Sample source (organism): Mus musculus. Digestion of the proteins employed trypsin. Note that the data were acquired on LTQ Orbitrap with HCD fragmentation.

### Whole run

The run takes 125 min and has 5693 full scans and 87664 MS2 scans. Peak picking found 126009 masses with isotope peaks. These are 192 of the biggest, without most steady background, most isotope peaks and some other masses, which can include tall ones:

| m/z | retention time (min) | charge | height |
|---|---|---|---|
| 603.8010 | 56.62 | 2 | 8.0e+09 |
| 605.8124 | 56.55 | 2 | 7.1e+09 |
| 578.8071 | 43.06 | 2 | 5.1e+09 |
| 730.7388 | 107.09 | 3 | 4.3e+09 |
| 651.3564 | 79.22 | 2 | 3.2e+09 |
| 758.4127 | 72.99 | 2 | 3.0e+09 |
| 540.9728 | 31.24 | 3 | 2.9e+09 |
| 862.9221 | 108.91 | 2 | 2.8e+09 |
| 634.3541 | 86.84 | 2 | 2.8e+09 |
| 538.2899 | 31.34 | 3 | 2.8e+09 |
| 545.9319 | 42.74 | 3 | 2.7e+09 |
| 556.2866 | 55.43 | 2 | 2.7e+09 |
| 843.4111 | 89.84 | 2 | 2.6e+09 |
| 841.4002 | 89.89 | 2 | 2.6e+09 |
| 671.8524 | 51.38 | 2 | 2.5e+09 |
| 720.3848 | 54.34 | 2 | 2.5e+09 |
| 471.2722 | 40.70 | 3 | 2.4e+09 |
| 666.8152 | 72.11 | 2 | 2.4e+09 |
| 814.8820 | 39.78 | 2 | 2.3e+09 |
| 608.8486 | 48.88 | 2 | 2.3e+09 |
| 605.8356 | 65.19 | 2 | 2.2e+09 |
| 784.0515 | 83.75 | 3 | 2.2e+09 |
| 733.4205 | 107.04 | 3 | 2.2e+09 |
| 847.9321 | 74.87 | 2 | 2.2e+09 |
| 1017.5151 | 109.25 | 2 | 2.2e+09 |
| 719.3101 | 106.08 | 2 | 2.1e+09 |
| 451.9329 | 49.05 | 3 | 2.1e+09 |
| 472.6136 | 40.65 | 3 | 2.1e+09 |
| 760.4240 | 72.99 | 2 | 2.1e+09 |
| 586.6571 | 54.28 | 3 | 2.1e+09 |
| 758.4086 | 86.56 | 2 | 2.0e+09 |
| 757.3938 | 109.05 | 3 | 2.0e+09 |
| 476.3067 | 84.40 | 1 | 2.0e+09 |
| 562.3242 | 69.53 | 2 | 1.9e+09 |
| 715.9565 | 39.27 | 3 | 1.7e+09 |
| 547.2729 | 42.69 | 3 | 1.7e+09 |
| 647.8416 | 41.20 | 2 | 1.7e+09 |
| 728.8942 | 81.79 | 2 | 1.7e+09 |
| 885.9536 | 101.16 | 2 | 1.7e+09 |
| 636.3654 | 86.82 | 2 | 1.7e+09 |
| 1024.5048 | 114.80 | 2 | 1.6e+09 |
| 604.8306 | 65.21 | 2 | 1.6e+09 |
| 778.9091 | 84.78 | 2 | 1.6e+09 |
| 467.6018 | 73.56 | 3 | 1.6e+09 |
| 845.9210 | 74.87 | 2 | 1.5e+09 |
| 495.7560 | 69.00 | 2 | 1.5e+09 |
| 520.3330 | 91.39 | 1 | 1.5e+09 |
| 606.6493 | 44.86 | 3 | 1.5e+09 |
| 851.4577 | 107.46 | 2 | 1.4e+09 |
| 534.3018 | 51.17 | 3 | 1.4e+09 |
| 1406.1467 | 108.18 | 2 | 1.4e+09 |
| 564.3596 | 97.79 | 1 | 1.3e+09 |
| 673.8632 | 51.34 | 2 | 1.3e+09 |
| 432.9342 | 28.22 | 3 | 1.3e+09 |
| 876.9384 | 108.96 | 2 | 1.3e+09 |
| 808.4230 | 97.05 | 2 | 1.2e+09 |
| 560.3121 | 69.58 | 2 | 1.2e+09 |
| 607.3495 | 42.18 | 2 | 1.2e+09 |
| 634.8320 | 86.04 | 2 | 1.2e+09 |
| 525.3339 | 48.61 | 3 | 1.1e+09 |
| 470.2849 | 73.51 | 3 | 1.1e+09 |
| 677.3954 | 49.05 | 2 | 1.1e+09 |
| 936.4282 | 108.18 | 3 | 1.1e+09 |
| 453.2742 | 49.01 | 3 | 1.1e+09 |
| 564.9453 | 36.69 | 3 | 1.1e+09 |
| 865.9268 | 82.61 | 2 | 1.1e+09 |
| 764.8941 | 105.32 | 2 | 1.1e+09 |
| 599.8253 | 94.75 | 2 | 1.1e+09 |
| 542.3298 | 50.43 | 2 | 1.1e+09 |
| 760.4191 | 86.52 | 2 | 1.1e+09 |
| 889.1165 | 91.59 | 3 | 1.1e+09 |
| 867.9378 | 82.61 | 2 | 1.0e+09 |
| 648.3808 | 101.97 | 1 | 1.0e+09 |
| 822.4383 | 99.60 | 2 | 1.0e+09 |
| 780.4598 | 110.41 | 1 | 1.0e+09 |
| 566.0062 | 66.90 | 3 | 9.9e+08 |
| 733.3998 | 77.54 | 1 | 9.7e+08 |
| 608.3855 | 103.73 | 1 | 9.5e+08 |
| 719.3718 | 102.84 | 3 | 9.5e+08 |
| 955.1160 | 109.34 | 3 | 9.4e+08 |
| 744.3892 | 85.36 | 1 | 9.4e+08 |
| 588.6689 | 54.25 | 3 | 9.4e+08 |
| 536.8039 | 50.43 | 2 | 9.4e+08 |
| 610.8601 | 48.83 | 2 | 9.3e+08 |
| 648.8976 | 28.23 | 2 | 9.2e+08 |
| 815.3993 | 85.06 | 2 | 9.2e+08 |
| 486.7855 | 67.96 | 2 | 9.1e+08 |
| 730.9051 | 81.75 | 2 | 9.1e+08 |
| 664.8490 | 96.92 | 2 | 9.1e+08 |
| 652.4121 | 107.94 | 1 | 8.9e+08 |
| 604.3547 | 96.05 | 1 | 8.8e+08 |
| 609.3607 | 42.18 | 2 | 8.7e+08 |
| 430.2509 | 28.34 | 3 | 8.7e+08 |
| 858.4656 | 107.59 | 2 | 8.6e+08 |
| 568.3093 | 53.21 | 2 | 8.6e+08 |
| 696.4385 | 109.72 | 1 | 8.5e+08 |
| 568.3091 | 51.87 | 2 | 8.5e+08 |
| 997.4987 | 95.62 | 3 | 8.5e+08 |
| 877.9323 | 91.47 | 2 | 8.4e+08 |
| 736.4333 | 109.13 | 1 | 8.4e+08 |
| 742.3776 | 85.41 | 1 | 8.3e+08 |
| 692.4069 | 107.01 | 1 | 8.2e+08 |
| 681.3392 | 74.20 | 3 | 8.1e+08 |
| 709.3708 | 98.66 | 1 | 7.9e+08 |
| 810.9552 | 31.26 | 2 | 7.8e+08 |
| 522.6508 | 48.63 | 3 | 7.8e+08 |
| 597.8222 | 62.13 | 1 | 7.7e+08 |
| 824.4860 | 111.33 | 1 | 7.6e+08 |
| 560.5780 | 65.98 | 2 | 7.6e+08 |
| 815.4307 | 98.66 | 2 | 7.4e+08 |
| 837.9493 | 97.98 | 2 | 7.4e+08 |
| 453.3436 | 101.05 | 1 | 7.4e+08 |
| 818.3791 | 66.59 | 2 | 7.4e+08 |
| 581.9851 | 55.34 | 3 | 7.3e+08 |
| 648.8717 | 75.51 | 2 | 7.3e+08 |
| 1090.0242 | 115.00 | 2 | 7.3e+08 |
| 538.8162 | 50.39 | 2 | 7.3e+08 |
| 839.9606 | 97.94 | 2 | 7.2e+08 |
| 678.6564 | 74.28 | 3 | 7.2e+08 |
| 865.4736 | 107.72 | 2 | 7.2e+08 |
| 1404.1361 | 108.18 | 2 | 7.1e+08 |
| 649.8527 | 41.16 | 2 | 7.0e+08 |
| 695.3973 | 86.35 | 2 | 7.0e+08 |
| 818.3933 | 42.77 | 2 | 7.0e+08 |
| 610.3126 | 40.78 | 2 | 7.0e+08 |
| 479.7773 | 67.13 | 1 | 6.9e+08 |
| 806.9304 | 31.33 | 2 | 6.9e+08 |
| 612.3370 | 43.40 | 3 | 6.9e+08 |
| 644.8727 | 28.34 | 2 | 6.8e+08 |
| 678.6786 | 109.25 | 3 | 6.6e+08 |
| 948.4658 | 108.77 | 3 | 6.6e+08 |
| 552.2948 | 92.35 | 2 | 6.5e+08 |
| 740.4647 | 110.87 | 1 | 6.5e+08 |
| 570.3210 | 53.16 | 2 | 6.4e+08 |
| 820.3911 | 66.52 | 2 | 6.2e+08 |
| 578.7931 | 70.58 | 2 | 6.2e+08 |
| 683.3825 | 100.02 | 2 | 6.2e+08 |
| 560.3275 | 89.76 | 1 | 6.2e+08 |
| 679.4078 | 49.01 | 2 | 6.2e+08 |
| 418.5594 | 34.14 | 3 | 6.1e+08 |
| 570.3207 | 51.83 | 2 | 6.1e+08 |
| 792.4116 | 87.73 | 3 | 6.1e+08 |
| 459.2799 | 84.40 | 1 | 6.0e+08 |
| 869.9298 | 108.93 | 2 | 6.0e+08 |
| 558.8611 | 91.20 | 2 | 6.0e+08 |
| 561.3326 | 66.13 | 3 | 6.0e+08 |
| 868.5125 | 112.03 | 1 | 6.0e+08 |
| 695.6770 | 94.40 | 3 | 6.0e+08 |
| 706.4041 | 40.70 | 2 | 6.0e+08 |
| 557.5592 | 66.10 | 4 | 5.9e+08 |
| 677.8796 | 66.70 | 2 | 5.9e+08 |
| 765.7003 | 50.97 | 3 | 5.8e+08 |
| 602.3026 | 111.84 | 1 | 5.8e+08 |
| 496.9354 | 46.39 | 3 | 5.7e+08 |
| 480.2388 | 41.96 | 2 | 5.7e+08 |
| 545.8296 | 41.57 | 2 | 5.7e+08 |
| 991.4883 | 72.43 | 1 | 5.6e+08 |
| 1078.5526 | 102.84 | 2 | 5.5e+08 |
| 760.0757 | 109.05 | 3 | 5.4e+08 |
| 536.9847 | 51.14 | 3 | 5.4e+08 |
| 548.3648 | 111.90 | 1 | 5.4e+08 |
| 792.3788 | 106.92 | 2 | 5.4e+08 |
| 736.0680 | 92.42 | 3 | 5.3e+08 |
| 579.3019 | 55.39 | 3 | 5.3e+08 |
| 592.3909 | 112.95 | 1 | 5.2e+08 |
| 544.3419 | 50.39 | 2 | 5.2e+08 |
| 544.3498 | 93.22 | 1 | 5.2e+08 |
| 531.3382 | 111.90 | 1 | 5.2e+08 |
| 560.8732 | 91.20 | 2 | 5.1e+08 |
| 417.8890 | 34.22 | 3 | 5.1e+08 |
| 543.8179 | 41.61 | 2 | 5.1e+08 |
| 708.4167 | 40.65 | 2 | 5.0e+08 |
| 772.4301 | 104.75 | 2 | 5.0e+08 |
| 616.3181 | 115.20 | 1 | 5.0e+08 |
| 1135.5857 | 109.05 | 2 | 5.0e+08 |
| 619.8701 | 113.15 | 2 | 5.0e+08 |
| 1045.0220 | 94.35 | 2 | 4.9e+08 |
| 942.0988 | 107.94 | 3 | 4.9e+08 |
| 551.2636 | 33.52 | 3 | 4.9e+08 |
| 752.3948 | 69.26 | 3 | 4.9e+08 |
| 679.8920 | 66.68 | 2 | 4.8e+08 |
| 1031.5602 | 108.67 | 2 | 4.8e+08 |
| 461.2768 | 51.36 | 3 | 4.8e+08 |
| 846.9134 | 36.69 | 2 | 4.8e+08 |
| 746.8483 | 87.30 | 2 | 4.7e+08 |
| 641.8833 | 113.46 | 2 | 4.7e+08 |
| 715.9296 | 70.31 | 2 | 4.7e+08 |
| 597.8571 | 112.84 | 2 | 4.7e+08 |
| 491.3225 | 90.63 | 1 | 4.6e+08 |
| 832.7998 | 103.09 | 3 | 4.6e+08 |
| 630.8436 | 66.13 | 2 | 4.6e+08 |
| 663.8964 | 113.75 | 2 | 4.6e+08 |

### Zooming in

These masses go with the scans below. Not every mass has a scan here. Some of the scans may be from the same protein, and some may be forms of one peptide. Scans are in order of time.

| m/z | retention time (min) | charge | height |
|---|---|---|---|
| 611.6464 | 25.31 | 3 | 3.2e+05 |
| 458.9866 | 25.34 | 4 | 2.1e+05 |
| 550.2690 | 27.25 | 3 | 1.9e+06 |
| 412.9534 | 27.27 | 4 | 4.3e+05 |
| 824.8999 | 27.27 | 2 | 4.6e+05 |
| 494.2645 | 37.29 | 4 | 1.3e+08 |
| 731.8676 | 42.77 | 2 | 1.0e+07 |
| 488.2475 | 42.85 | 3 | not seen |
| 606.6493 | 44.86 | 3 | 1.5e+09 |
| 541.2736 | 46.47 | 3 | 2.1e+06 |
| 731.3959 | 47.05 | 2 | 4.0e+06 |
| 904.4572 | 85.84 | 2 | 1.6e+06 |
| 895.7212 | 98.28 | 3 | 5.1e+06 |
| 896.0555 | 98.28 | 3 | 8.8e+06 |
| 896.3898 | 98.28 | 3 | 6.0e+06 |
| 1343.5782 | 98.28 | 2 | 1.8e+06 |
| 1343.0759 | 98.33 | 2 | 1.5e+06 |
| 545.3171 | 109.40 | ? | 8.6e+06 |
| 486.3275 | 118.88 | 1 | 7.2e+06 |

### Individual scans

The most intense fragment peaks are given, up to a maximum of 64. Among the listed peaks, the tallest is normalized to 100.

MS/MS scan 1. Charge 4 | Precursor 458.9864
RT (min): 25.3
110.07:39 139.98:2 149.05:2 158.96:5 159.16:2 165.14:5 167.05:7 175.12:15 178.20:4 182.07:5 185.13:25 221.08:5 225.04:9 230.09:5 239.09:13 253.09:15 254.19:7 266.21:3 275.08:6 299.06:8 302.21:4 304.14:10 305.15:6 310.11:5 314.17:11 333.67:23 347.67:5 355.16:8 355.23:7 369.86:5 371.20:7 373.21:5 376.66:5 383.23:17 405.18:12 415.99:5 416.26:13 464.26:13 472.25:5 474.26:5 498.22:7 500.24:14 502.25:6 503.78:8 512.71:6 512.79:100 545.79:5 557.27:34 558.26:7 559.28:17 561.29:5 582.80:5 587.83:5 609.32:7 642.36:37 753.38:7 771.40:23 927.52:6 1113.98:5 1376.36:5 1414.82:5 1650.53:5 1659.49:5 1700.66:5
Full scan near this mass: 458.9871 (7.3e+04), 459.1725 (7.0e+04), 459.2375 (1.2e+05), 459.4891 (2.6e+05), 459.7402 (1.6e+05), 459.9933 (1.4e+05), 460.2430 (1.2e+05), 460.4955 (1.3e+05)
Interpreted peaks:
175.12  y1 +R
416.26  y3 +QL
642.36  y5 +PE
771.40  y6 +E
927.52  y7 +K(me2)
464.26  y7^2
512.79  y8^2 +P
371.20  b3 +R(me2)GE
500.24  b4 +E
557.27  b5 +G
347.67  b6^2 +H
405.18  b7^2 +D
753.38  y6-18
503.78  y8-18^2
561.29  y9-18^2
472.25  a4
253.09  int(HD)
254.19  int(PK(me2))
310.11  int(GHD)
355.16  int(PEQ)
383.23  int(PK(me2)E)
609.32  int(PK(me2)EPE)
110.07  Imm-H
Match: R(me2)GEEGHDPK(me2)EPEQLR
Match confidence: very likely
Not ruled out: -

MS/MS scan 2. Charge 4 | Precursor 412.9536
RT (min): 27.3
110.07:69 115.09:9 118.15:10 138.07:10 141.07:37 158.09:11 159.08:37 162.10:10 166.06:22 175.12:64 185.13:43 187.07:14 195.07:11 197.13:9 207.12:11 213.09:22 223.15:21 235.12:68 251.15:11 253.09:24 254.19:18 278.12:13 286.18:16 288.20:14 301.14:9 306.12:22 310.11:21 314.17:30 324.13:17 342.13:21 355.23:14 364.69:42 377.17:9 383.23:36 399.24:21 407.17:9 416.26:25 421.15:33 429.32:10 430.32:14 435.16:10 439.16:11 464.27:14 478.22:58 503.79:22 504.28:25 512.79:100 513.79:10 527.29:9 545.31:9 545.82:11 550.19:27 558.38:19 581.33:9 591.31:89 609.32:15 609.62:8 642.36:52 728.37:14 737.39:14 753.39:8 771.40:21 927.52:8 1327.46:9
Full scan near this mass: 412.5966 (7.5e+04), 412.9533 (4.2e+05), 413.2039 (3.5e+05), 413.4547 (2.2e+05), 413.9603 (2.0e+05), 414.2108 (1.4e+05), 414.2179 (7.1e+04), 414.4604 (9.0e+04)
Relative to scan 1, this peptide measures about 184.13 Da lighter. Shared peaks include scan 1's y1, y3, y5, y7, y7^2 and y8^2. Shifted by that mass: that scan's b3 to 187.07 (b2 here).
Interpreted peaks:
175.12  y1 +R
288.20  y2 +L
416.26  y3 +Q
545.31  y4 +E
642.36  y5 +P
927.52  y7 +K(me)E(me)
464.27  y7^2
512.79  y8^2 +P
187.07  b2 +GE
158.09  y1-17
399.24  y3-17
527.29  y4-18
503.79  y8-18^2
504.28  y8-17^2
159.08  a2
310.11  int(GHD)
383.23  int(PK(me)E(me))
407.17  int(GHDP)
439.16  int(EGHD)
609.32  int(PK(me)E(me)PE)
737.39  int(PK(me)E(me)PEQ)
110.07  Imm-H
Match: GEEGHDPK(me)E(me)PEQLR
Match confidence: likely
Not ruled out: GEEGHD(me)PK(me)EPEQLR - long shot; GEE(me)GHDPK(me)EPEQLR - long shot
The peaks do not settle the modification site.

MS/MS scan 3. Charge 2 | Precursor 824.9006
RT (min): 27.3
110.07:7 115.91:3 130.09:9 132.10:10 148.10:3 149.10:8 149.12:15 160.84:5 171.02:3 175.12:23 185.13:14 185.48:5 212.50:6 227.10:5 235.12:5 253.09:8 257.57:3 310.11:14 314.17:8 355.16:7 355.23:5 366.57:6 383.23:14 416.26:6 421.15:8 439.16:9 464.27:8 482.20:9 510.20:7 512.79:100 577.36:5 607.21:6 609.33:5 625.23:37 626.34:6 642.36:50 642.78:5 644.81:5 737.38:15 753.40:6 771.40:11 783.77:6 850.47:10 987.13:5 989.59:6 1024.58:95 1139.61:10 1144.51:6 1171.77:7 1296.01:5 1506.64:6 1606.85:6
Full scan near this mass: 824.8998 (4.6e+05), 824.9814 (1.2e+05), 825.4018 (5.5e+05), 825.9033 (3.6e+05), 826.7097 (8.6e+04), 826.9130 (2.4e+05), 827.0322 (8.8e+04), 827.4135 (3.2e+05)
Relative to scan 1, this peptide measures about 184.13 Da lighter. Recurring here: that scan's y1, y3, y5, y6, y7^2 and y8^2.
Interpreted peaks:
175.12  y1 +R
416.26  y3 +QL
642.36  y5 +PE
771.40  y6 +E
464.27  y7^2 +K(me2)
1024.58  y8 +P
512.79  y8^2
1139.61  y9 +D
510.20  b5
625.23  b6 +D
753.40  y6-18
607.21  b6-18
482.20  a5
253.09  int(HD)
310.11  int(GHD)
383.23  int(PK(me2)E)
439.16  int(EGHD)
609.33  int(PK(me2)EPE)
737.38  int(PK(me2)EPEQ)
110.07  Imm-H
Match: GEEGHDPK(me2)EPEQLR
Match confidence: very likely
Not ruled out: -

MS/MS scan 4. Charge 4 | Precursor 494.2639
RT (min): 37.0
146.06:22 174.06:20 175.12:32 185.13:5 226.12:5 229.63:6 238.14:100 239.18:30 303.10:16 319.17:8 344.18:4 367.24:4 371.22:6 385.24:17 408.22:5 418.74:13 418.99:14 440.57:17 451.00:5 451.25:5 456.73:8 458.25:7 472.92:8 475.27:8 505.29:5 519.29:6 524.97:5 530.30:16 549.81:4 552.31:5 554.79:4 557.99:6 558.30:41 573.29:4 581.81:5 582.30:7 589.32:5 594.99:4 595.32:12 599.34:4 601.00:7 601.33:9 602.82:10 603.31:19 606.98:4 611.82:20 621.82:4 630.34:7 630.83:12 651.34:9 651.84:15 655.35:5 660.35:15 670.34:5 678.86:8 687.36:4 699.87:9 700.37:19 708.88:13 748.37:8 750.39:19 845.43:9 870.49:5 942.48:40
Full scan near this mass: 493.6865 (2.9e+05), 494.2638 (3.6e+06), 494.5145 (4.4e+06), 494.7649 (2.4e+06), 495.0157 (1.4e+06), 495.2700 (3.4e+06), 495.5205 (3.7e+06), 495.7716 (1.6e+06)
Interpreted peaks:
175.12  y1 +R
475.27  y4 +SGR
238.14  y4^2
687.36  y6 +PD
344.18  y6^2
456.73  y8^2 +PQ
611.82  y11^2 +PGR
408.22  y11^3
660.35  y12^2 +P
440.57  y12^3
708.88  y13^2 +P
472.92  y13^3
558.30  b4
655.35  b5 +P
750.39  b13^2
371.22  y3-17
458.25  y4-17
229.63  y4-17^2
554.79  y10-17^2
602.82  y11-18^2
603.31  y11-17^2
651.34  y12-18^2
651.84  y12-17^2
699.87  y13-18^2
700.37  y13-17^2
319.17  b5-18^2
530.30  a4
226.12  int(PQ)
505.29  int(PPPGR)
Match: MEVK(but)PPPGRPQPDSGRR
Match confidence: long shot
Not ruled out: -

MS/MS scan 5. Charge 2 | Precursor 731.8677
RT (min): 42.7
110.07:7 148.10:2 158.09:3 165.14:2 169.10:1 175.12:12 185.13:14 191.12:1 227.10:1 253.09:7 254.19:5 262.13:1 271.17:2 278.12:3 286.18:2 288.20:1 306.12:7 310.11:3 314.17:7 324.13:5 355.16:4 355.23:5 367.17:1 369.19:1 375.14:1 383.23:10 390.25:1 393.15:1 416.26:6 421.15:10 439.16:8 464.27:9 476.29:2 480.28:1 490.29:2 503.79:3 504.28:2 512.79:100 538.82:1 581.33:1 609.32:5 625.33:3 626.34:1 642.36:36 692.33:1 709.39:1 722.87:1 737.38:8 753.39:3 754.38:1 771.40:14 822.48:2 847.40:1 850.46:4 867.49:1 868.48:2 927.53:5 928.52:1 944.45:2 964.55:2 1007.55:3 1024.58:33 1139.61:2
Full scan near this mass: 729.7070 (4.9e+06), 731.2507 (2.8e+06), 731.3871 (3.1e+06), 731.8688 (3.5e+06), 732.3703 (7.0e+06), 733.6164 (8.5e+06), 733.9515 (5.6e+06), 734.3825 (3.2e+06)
Compared with scan 3, the neutral mass is about 186.07 Da lighter. Recurring here: scan 3's y1, y3, y5, y6, y7^2, y8, y8^2 and y9. Shifted by that mass: that scan's b5 to 324.13 (b3 here), b6 to 439.16 (b4 here).
Interpreted peaks:
175.12  y1 +R
288.20  y2 +L
416.26  y3 +Q
642.36  y5 +PE
771.40  y6 +E
927.53  y7 +K(me2)
464.27  y7^2
1024.58  y8 +P
512.79  y8^2
1139.61  y9 +D
324.13  b3 +EGH
439.16  b4 +D
692.33  b6 +PK(me2)
158.09  y1-17
271.17  y2-17
625.33  y5-17
753.39  y6-18
754.38  y6-17
1007.55  y8-17
503.79  y8-18^2
504.28  y8-17^2
306.12  b3-18
421.15  b4-18
722.87  precursor-18^2
227.10  int(EP)
253.09  int(HD)
254.19  int(PK(me2))
286.18  int(K(me2)E)
310.11  int(GHD)
355.16  int(PEQ)
383.23  int(PK(me2)E)
480.28  int(PK(me2)EP)
609.32  int(PK(me2)EPE)
737.38  int(PK(me2)EPEQ)
110.07  Imm-H
Match: EGHDPK(me2)EPEQLR
Match confidence: very likely
Not ruled out: -

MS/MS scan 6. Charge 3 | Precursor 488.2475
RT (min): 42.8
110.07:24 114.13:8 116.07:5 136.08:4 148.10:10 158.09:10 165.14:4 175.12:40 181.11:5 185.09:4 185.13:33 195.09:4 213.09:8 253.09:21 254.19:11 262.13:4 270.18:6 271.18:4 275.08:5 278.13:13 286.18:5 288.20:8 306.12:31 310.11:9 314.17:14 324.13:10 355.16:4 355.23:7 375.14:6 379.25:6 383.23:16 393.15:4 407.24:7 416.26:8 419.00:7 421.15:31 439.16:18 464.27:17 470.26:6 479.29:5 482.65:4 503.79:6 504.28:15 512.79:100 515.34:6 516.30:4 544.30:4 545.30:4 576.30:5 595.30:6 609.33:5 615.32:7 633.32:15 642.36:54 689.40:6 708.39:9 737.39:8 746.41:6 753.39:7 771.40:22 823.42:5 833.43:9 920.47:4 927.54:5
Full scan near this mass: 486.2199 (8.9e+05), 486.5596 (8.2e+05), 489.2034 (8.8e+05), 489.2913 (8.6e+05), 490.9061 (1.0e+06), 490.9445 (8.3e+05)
Same neutral mass as scan 5, in a different charge state and at about the same time. A modification may sit on another residue here, which would move the fragments between the two sites. Shared peaks include that scan's b3, b4, y1, y2, y3, y5, y7^2 and y8^2.
Interpreted peaks:
175.12  y1 +R
288.20  y2 +L
416.26  y3 +Q
545.30  y4 +E
642.36  y5 +P
464.27  y7^2 +K(me)E(me)
512.79  y8^2 +P
324.13  b3 +EGH
439.16  b4 +D
158.09  y1-17
271.18  y2-17
503.79  y8-18^2
504.28  y8-17^2
306.12  b3-18
421.15  b4-18
185.09  int(DP-28)
195.09  int(GH)
213.09  int(DP)
253.09  int(HD)
286.18  int(K(me)E(me))
310.11  int(GHD)
355.16  int(PEQ)
383.23  int(PK(me)E(me))
609.33  int(PK(me)E(me)PE)
737.39  int(PK(me)E(me)PEQ)
110.07  Imm-H
Match: EGHDPK(me)E(me)PEQLR
Match confidence: very likely
Not ruled out: -

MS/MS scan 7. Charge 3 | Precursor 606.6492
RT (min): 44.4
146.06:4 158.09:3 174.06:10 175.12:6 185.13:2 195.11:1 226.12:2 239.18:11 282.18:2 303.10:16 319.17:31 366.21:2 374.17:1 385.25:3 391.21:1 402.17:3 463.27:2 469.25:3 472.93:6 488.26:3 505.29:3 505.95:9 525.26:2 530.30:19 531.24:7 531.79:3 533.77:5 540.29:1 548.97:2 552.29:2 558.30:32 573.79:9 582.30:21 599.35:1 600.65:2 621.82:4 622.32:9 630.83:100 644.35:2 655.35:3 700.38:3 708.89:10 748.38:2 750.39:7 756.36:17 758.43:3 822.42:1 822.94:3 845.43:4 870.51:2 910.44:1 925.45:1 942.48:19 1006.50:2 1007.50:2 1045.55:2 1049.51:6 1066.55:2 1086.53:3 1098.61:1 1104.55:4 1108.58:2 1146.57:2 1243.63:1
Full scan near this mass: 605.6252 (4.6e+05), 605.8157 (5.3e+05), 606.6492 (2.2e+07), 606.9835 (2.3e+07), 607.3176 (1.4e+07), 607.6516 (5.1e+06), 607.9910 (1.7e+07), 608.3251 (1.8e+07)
Interpreted peaks: none made
Match: unknown

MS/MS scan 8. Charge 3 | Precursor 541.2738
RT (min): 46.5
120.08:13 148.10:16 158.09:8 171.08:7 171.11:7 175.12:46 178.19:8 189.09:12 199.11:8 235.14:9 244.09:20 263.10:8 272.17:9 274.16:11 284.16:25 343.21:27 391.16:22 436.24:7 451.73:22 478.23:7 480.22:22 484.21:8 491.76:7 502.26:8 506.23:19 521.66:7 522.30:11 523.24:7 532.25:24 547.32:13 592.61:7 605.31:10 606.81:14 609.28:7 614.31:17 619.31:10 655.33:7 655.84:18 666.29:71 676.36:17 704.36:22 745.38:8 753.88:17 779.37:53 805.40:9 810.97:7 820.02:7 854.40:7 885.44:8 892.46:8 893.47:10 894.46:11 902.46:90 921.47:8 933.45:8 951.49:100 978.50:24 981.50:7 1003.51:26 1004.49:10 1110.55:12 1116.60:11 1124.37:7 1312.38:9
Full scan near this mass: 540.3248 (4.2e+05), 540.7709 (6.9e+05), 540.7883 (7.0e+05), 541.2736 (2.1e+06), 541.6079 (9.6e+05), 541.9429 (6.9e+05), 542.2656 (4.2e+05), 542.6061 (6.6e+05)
Interpreted peaks:
175.12  y1 +R
547.32  y4 +SK(me2)E
274.16  y4^2
676.36  y5 +E
805.40  y6 +E
902.46  y7 +P
451.73  y7^2
1003.51  y8 +T
502.26  y8^2
1116.60  y9 +L
753.88  y12^2 +FDQ
506.23  b4
619.31  b5 +L
158.09  y1-17
885.44  y7-17
614.31  y10-17^2
235.14  a2
478.23  a4
391.16  int(FDQ)
120.08  Imm-F
Match: (me2)-SFDQLTPEESK(me2)ER
Match confidence: very likely
Not ruled out: -

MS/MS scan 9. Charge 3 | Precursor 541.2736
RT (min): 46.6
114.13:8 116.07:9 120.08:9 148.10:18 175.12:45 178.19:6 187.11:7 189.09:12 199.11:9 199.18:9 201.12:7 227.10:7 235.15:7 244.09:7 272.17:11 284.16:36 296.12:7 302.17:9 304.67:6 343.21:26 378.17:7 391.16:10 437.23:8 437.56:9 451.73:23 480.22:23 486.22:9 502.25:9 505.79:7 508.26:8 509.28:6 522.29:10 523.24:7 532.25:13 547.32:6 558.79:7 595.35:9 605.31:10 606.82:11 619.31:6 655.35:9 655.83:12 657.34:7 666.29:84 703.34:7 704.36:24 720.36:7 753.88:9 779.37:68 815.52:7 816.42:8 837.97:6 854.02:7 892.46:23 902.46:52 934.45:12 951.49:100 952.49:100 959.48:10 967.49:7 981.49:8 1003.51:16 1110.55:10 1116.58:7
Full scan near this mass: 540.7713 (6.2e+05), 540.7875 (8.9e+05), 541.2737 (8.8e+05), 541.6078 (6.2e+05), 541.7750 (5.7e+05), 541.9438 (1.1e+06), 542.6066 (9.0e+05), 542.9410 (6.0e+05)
Same precursor as scan 8 and at about the same time. The peaks in common include scan 8's y1, y4, y7, y7^2, y8, y8^2, y9 and y12^2.
Interpreted peaks:
175.12  y1 +R
547.32  y4 +SK(me2)E
902.46  y7 +PEE
451.73  y7^2
1003.51  y8 +T
502.25  y8^2
1116.58  y9 +L
558.79  y9^2
753.88  y12^2 +FDQ
116.07  b1 +(me2)-S
378.17  b3 +FD
619.31  b5 +QL
720.36  b6 +T
703.34  b6-17
235.15  a2
391.16  int(FDQ)
120.08  Imm-F
Match: (me2)-SFDQLTPEESK(me2)ER
Match confidence: very likely
Not ruled out: -

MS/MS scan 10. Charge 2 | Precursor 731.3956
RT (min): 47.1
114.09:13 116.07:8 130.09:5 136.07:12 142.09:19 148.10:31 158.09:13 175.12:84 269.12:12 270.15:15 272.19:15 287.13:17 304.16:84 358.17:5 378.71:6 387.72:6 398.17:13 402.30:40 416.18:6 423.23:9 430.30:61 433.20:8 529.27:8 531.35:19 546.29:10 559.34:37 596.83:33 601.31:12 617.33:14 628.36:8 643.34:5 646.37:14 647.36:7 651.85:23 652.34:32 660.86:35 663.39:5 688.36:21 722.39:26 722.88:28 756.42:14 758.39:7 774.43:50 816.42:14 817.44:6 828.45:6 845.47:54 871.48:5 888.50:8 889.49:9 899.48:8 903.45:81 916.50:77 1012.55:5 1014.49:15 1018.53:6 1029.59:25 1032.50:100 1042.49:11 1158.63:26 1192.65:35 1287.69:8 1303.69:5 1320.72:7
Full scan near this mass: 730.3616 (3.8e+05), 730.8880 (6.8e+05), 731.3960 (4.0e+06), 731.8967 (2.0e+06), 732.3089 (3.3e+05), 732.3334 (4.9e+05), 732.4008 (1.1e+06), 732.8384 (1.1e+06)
Interpreted peaks: none made
Match: not identified

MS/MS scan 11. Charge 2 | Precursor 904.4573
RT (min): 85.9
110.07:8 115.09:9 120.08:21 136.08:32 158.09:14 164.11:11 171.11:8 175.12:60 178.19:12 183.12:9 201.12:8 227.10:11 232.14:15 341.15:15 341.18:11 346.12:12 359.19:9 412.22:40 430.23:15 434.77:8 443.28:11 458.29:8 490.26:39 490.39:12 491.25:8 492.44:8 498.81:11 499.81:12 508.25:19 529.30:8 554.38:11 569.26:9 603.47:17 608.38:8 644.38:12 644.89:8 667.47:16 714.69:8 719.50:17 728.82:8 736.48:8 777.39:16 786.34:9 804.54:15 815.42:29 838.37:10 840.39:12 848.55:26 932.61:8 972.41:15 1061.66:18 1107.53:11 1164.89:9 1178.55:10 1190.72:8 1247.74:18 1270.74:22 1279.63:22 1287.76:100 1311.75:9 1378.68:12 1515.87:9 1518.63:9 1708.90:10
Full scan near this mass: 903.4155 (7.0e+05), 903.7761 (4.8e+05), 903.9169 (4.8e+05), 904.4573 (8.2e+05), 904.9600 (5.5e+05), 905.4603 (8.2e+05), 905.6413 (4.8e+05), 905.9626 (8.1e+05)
Interpreted peaks:
175.12  y1 +R
490.26  y4 +SLD
815.42  y7 +PLD
1107.53  y9 +YE
1178.55  y10 +A
1378.68  y12 +VT
171.11  b2 +(me2)-AA
359.19  b4 +TS
430.23  b5 +A
529.30  b6 +V
158.09  y1-17
341.18  b4-18
412.22  b5-18
136.08  Imm-Y
Match: (me2)-AATSAVTAYEPLDSLDR
Match confidence: very likely
Not ruled out: -

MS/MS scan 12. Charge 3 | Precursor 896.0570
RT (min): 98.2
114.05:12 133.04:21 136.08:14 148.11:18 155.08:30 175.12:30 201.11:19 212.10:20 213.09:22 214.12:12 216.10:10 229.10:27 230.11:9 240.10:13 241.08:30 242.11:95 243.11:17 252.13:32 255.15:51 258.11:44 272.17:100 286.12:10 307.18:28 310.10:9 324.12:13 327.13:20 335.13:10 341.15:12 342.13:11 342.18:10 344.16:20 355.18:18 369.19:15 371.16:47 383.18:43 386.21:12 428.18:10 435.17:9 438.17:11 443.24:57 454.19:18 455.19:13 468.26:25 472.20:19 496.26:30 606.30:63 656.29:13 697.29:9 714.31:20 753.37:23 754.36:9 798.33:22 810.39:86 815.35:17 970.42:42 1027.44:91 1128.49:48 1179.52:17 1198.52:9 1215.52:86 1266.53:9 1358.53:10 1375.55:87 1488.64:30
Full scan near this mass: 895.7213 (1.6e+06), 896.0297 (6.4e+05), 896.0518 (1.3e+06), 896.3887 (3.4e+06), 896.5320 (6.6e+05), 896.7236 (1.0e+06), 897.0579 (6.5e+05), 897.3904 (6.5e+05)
Interpreted peaks:
175.12  y1 +R
272.17  y2 +P
386.21  y3 +N
443.24  y4 +G
606.30  y5 +Y
753.37  y6 +F
810.39  y7 +G
1027.44  y9 +GC(cam)
1128.49  y10 +T
1215.52  y11 +S
1375.55  y12 +C(cam)
1488.64  y13 +L
815.35  y22^3
243.11  b2 +(carb)-AQ
970.42  b9
1198.52  b11 +PM
255.15  y2-17
369.19  y3-17
1358.53  y12-17
455.19  b4-18
697.29  b6-18
798.33  b7-18
344.16  a3
155.08  int(PG)
201.11  int(PM-28)
212.10  int(NP)
216.10  int(TN)
229.10  int(PM)
230.11  int(QT)
240.10  int(QE-18)
252.13  int(PGP)
258.11  int(QE)
286.12  int(GPM)
335.13  int(YGN)
342.18  int(PML)
383.18  int(PGPM)
496.26  int(PGPML)
656.29  int(PGPMLC(cam))
133.04  Imm-C(cam)
136.08  Imm-Y
Match: (carb)-AQETNQTPGPMLC(cam)STGC(cam)GFYGNPR
Match confidence: likely
Not ruled out: -

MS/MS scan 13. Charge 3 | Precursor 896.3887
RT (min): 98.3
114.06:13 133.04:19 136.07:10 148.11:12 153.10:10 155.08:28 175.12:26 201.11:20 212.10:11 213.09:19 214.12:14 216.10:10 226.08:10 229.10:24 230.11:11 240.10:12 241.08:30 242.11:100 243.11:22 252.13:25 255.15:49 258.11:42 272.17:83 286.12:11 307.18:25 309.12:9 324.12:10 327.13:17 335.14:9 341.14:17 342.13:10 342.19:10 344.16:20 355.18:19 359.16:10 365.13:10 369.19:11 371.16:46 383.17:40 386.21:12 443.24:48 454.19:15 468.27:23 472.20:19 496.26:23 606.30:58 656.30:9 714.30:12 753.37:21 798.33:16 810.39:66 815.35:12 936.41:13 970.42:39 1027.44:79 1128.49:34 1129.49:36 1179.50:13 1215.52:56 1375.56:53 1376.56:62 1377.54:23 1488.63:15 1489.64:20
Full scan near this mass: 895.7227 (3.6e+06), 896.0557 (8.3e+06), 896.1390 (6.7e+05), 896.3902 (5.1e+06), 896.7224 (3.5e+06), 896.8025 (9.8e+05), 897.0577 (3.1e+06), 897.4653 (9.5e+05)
Interpreted peaks:
175.12  y1 +R
272.17  y2 +P
386.21  y3 +N
443.24  y4 +G
606.30  y5 +Y
753.37  y6 +F
810.39  y7 +G
970.42  y8 +C(cam)
1027.44  y9 +G
1128.49  y10 +T
1215.52  y11 +S
1375.56  y12 +C(cam)
1488.63  y13 +L
255.15  y2-17
369.19  y3-17
252.13  int(PGP)
335.14  int(YGN)
344.16  int(TNQ)
365.13  int(C(cam)GF)
133.04  Imm-C(cam)
136.07  Imm-Y
1129.49  y10 iso1
1376.56  y12 iso1
1489.64  y13 iso1
Match: (me2)-AQETNQTPGPM(ox)LC(cam)STGC(cam)GFYGNPR
Match confidence: very likely
Not ruled out: -

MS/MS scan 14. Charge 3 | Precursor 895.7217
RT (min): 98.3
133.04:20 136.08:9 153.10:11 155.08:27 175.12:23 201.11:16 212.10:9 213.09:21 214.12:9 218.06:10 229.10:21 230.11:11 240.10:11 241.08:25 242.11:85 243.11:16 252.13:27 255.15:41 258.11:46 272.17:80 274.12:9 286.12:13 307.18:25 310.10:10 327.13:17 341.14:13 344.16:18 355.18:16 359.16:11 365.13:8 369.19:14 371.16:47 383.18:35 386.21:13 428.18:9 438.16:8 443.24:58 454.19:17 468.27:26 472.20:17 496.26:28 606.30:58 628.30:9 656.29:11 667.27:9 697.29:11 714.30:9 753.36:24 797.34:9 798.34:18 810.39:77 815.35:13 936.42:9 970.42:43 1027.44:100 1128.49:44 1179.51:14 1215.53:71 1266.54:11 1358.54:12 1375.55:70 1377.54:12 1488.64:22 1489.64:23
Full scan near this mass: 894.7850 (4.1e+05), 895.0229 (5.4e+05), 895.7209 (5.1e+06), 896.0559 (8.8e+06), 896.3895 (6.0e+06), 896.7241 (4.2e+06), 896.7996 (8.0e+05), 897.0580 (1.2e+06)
Compared with scan 13, the neutral mass is about 2.00 Da lighter. The peaks in common include that scan's y6, y7, y8, y9, y10, y11, y12 and y13.
Interpreted peaks:
175.12  y1 +R
272.17  y2 +P
386.21  y3 +N
443.24  y4 +G
606.30  y5 +Y
753.36  y6 +F
810.39  y7 +G
970.42  y8 +C(cam)
1027.44  y9 +G
1128.49  y10 +T
1215.53  y11 +S
1375.55  y12 +C(cam)
1488.64  y13 +L
242.11  b2 +(ac)-AQ
371.16  b3 +E
472.20  b4 +T
714.30  b6 +NQ
815.35  b7 +T
255.15  y2-17
369.19  y3-17
1358.54  y12-17
454.19  b4-18
697.29  b6-17
797.34  b7-18
798.34  b7-17
1179.51  b11-18
214.12  a2
155.08  int(PG)
201.11  int(PM-28)
212.10  int(NP)
218.06  int(GC(cam))
229.10  int(PM)
230.11  int(QT)
240.10  int(QE-18)
243.11  int(NQ)
252.13  int(PGP)
258.11  int(QE)
274.12  int(LC(cam))
286.12  int(GPM)
344.16  int(TNQ)
365.13  int(C(cam)GF)
383.18  int(PGPM)
496.26  int(PGPML)
656.29  int(PGPMLC(cam))
133.04  Imm-C(cam)
136.08  Imm-Y
1489.64  y13 iso1
Match: (ac)-AQETNQTPGPMLC(cam)STGC(cam)GFYGNPR
Match confidence: near certain
Not ruled out: -

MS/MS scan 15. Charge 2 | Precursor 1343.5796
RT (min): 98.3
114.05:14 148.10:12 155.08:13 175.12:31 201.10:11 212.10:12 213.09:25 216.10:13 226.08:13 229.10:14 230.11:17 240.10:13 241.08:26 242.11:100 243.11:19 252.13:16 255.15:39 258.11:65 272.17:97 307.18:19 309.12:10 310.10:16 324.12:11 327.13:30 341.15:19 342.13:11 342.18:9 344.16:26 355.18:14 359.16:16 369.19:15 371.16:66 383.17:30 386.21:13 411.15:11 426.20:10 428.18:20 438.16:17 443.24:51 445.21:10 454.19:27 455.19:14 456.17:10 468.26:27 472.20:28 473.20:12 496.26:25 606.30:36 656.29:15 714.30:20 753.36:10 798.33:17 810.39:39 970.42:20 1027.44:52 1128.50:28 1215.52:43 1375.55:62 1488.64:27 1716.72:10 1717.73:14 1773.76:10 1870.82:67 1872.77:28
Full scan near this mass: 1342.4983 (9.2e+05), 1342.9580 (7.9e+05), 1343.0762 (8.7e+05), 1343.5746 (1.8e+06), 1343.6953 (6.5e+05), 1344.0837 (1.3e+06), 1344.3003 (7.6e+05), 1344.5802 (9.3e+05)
Compared with scan 14, the neutral mass is about 1.00 Da heavier. Shared peaks include scan 14's y5, y6, y7, y9, y10, y11, y12 and y13. Moved by the same mass: that scan's b2 to 243.11, b4 to 473.20.
Interpreted peaks:
175.12  y1 +R
272.17  y2 +P
386.21  y3 +N
443.24  y4 +G
606.30  y5 +Y
753.36  y6 +F
810.39  y7 +G
1027.44  y9 +GC(cam)
1128.50  y10 +T
1215.52  y11 +S
1375.55  y12 +C(cam)
1488.64  y13 +L
1773.76  y16 +GPM
1870.82  y17 +P
243.11  b2 +(carb)-AQ
473.20  b4 +ET
970.42  b9
1716.72  b16
255.15  y2-17
369.19  y3-17
426.20  y4-17
226.08  b2-17
455.19  b4-18
456.17  b4-17
798.33  b7-18
344.16  a3
445.21  a4
155.08  int(PG)
201.10  int(PM-28)
212.10  int(NP)
216.10  int(TN)
229.10  int(PM)
230.11  int(QT)
240.10  int(QE-18)
252.13  int(PGP)
258.11  int(QE)
342.18  int(PML)
383.17  int(PGPM)
496.26  int(PGPML)
656.29  int(PGPMLC(cam))
1717.73  b16 iso1
Match: (carb)-AQETNQTPGPMLC(cam)STGC(cam)GFYGNPR
Match confidence: likely
Not ruled out: -

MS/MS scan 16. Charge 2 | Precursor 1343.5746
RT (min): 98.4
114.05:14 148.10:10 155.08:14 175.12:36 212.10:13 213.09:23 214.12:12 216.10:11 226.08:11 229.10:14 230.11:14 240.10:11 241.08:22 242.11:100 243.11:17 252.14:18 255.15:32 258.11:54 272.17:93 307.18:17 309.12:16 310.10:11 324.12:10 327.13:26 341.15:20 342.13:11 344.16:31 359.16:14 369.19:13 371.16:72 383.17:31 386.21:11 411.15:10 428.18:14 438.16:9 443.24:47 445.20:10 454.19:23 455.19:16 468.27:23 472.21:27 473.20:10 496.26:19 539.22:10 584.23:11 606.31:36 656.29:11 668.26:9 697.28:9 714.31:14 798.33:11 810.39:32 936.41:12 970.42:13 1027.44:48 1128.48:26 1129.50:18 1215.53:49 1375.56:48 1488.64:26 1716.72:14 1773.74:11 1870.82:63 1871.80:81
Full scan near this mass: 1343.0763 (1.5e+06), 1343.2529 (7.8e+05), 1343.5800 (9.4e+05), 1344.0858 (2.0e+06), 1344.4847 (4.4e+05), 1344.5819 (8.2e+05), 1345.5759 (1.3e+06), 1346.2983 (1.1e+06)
Compared with scan 14, the neutral mass is about 0.99 Da heavier. The peaks in common include scan 14's y4, y5, y7, y9, y10, y11, y12 and y13. Shifted by that mass: scan 14's b2 to 243.11, b4 to 473.20.
Interpreted peaks:
175.12  y1 +R
272.17  y2 +P
386.21  y3 +N
443.24  y4 +G
606.31  y5 +Y
810.39  y7 +GF
1027.44  y9 +GC(cam)
1128.48  y10 +T
1215.53  y11 +S
1375.56  y12 +C(cam)
1488.64  y13 +L
1773.74  y16 +GPM
1870.82  y17 +P
243.11  b2 +(carb)-AQ
473.20  b4 +ET
970.42  b9
1716.72  b16
255.15  y2-17
369.19  y3-17
226.08  b2-17
455.19  b4-18
697.28  b6-18
798.33  b7-18
344.16  a3
445.20  a4
155.08  int(PG)
212.10  int(NP)
216.10  int(TN)
229.10  int(PM)
230.11  int(QT)
240.10  int(QE-18)
252.14  int(PGP)
258.11  int(QE)
341.15  int(QET-18)
359.16  int(QET)
383.17  int(PGPM)
496.26  int(PGPML)
656.29  int(PGPMLC(cam))
Match: (carb)-AQETNQTPGPMLC(cam)STGC(cam)GFYGNPR
Match confidence: likely
Not ruled out: -

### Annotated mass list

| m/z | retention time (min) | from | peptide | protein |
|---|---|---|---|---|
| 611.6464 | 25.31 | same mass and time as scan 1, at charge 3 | R(me2)GEEGHDPK(me2)EPEQLR | Hnrnpa3 |
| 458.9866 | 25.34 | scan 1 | R(me2)GEEGHDPK(me2)EPEQLR | Hnrnpa3 |
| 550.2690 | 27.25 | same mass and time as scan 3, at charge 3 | GEEGHDPK(me2)EPEQLR | Hnrnpa3 |
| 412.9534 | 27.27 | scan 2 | GEEGHDPK(me)E(me)PEQLR (site uncertain) | Hnrnpa3 |
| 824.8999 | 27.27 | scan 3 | GEEGHDPK(me2)EPEQLR | Hnrnpa3 |
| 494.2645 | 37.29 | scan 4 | MEVK(but)PPPGRPQPDSGRR (only a guess) | Hnrnpa3, if the peptide is right |
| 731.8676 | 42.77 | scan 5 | EGHDPK(me2)EPEQLR | Hnrnpa3 |
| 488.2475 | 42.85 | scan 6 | EGHDPK(me)E(me)PEQLR | Hnrnpa3 |
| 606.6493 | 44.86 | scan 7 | no label | - |
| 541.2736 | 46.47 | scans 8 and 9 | (me2)-SFDQLTPEESK(me2)ER | Calu |
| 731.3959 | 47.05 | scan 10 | no label | - |
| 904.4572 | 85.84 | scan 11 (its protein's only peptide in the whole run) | (me2)-AATSAVTAYEPLDSLDR | Rbm15 (rests on one peptide) |
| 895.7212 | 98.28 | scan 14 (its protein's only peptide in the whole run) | (ac)-AQETNQTPGPMLC(cam)STGC(cam)GFYGNPR | Zfand5 (rests on one peptide) |
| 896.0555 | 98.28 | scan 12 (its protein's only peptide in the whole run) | (carb)-AQETNQTPGPMLC(cam)STGC(cam)GFYGNPR (uncertain) | Zfand5, if the peptide is right (rests on one peptide) |
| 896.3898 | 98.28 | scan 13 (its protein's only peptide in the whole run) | (me2)-AQETNQTPGPM(ox)LC(cam)STGC(cam)GFYGNPR | Zfand5 (rests on one peptide) |
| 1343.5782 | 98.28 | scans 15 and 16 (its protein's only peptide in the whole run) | (carb)-AQETNQTPGPMLC(cam)STGC(cam)GFYGNPR (uncertain) | Zfand5, if the peptide is right (rests on one peptide) |
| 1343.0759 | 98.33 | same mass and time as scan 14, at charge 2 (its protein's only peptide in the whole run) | (ac)-AQETNQTPGPMLC(cam)STGC(cam)GFYGNPR | Zfand5 (rests on one peptide) |
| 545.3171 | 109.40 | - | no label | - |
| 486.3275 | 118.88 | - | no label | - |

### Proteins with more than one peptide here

- Scans 1, 2, 3, 5 and 6: 3 peptides of Heterogeneous nuclear ribonucleoprotein A3 (Hnrnpa3, Q8BG05). These scans cover residues 21-35 of its 379 residues. Scan 4 may belong here too.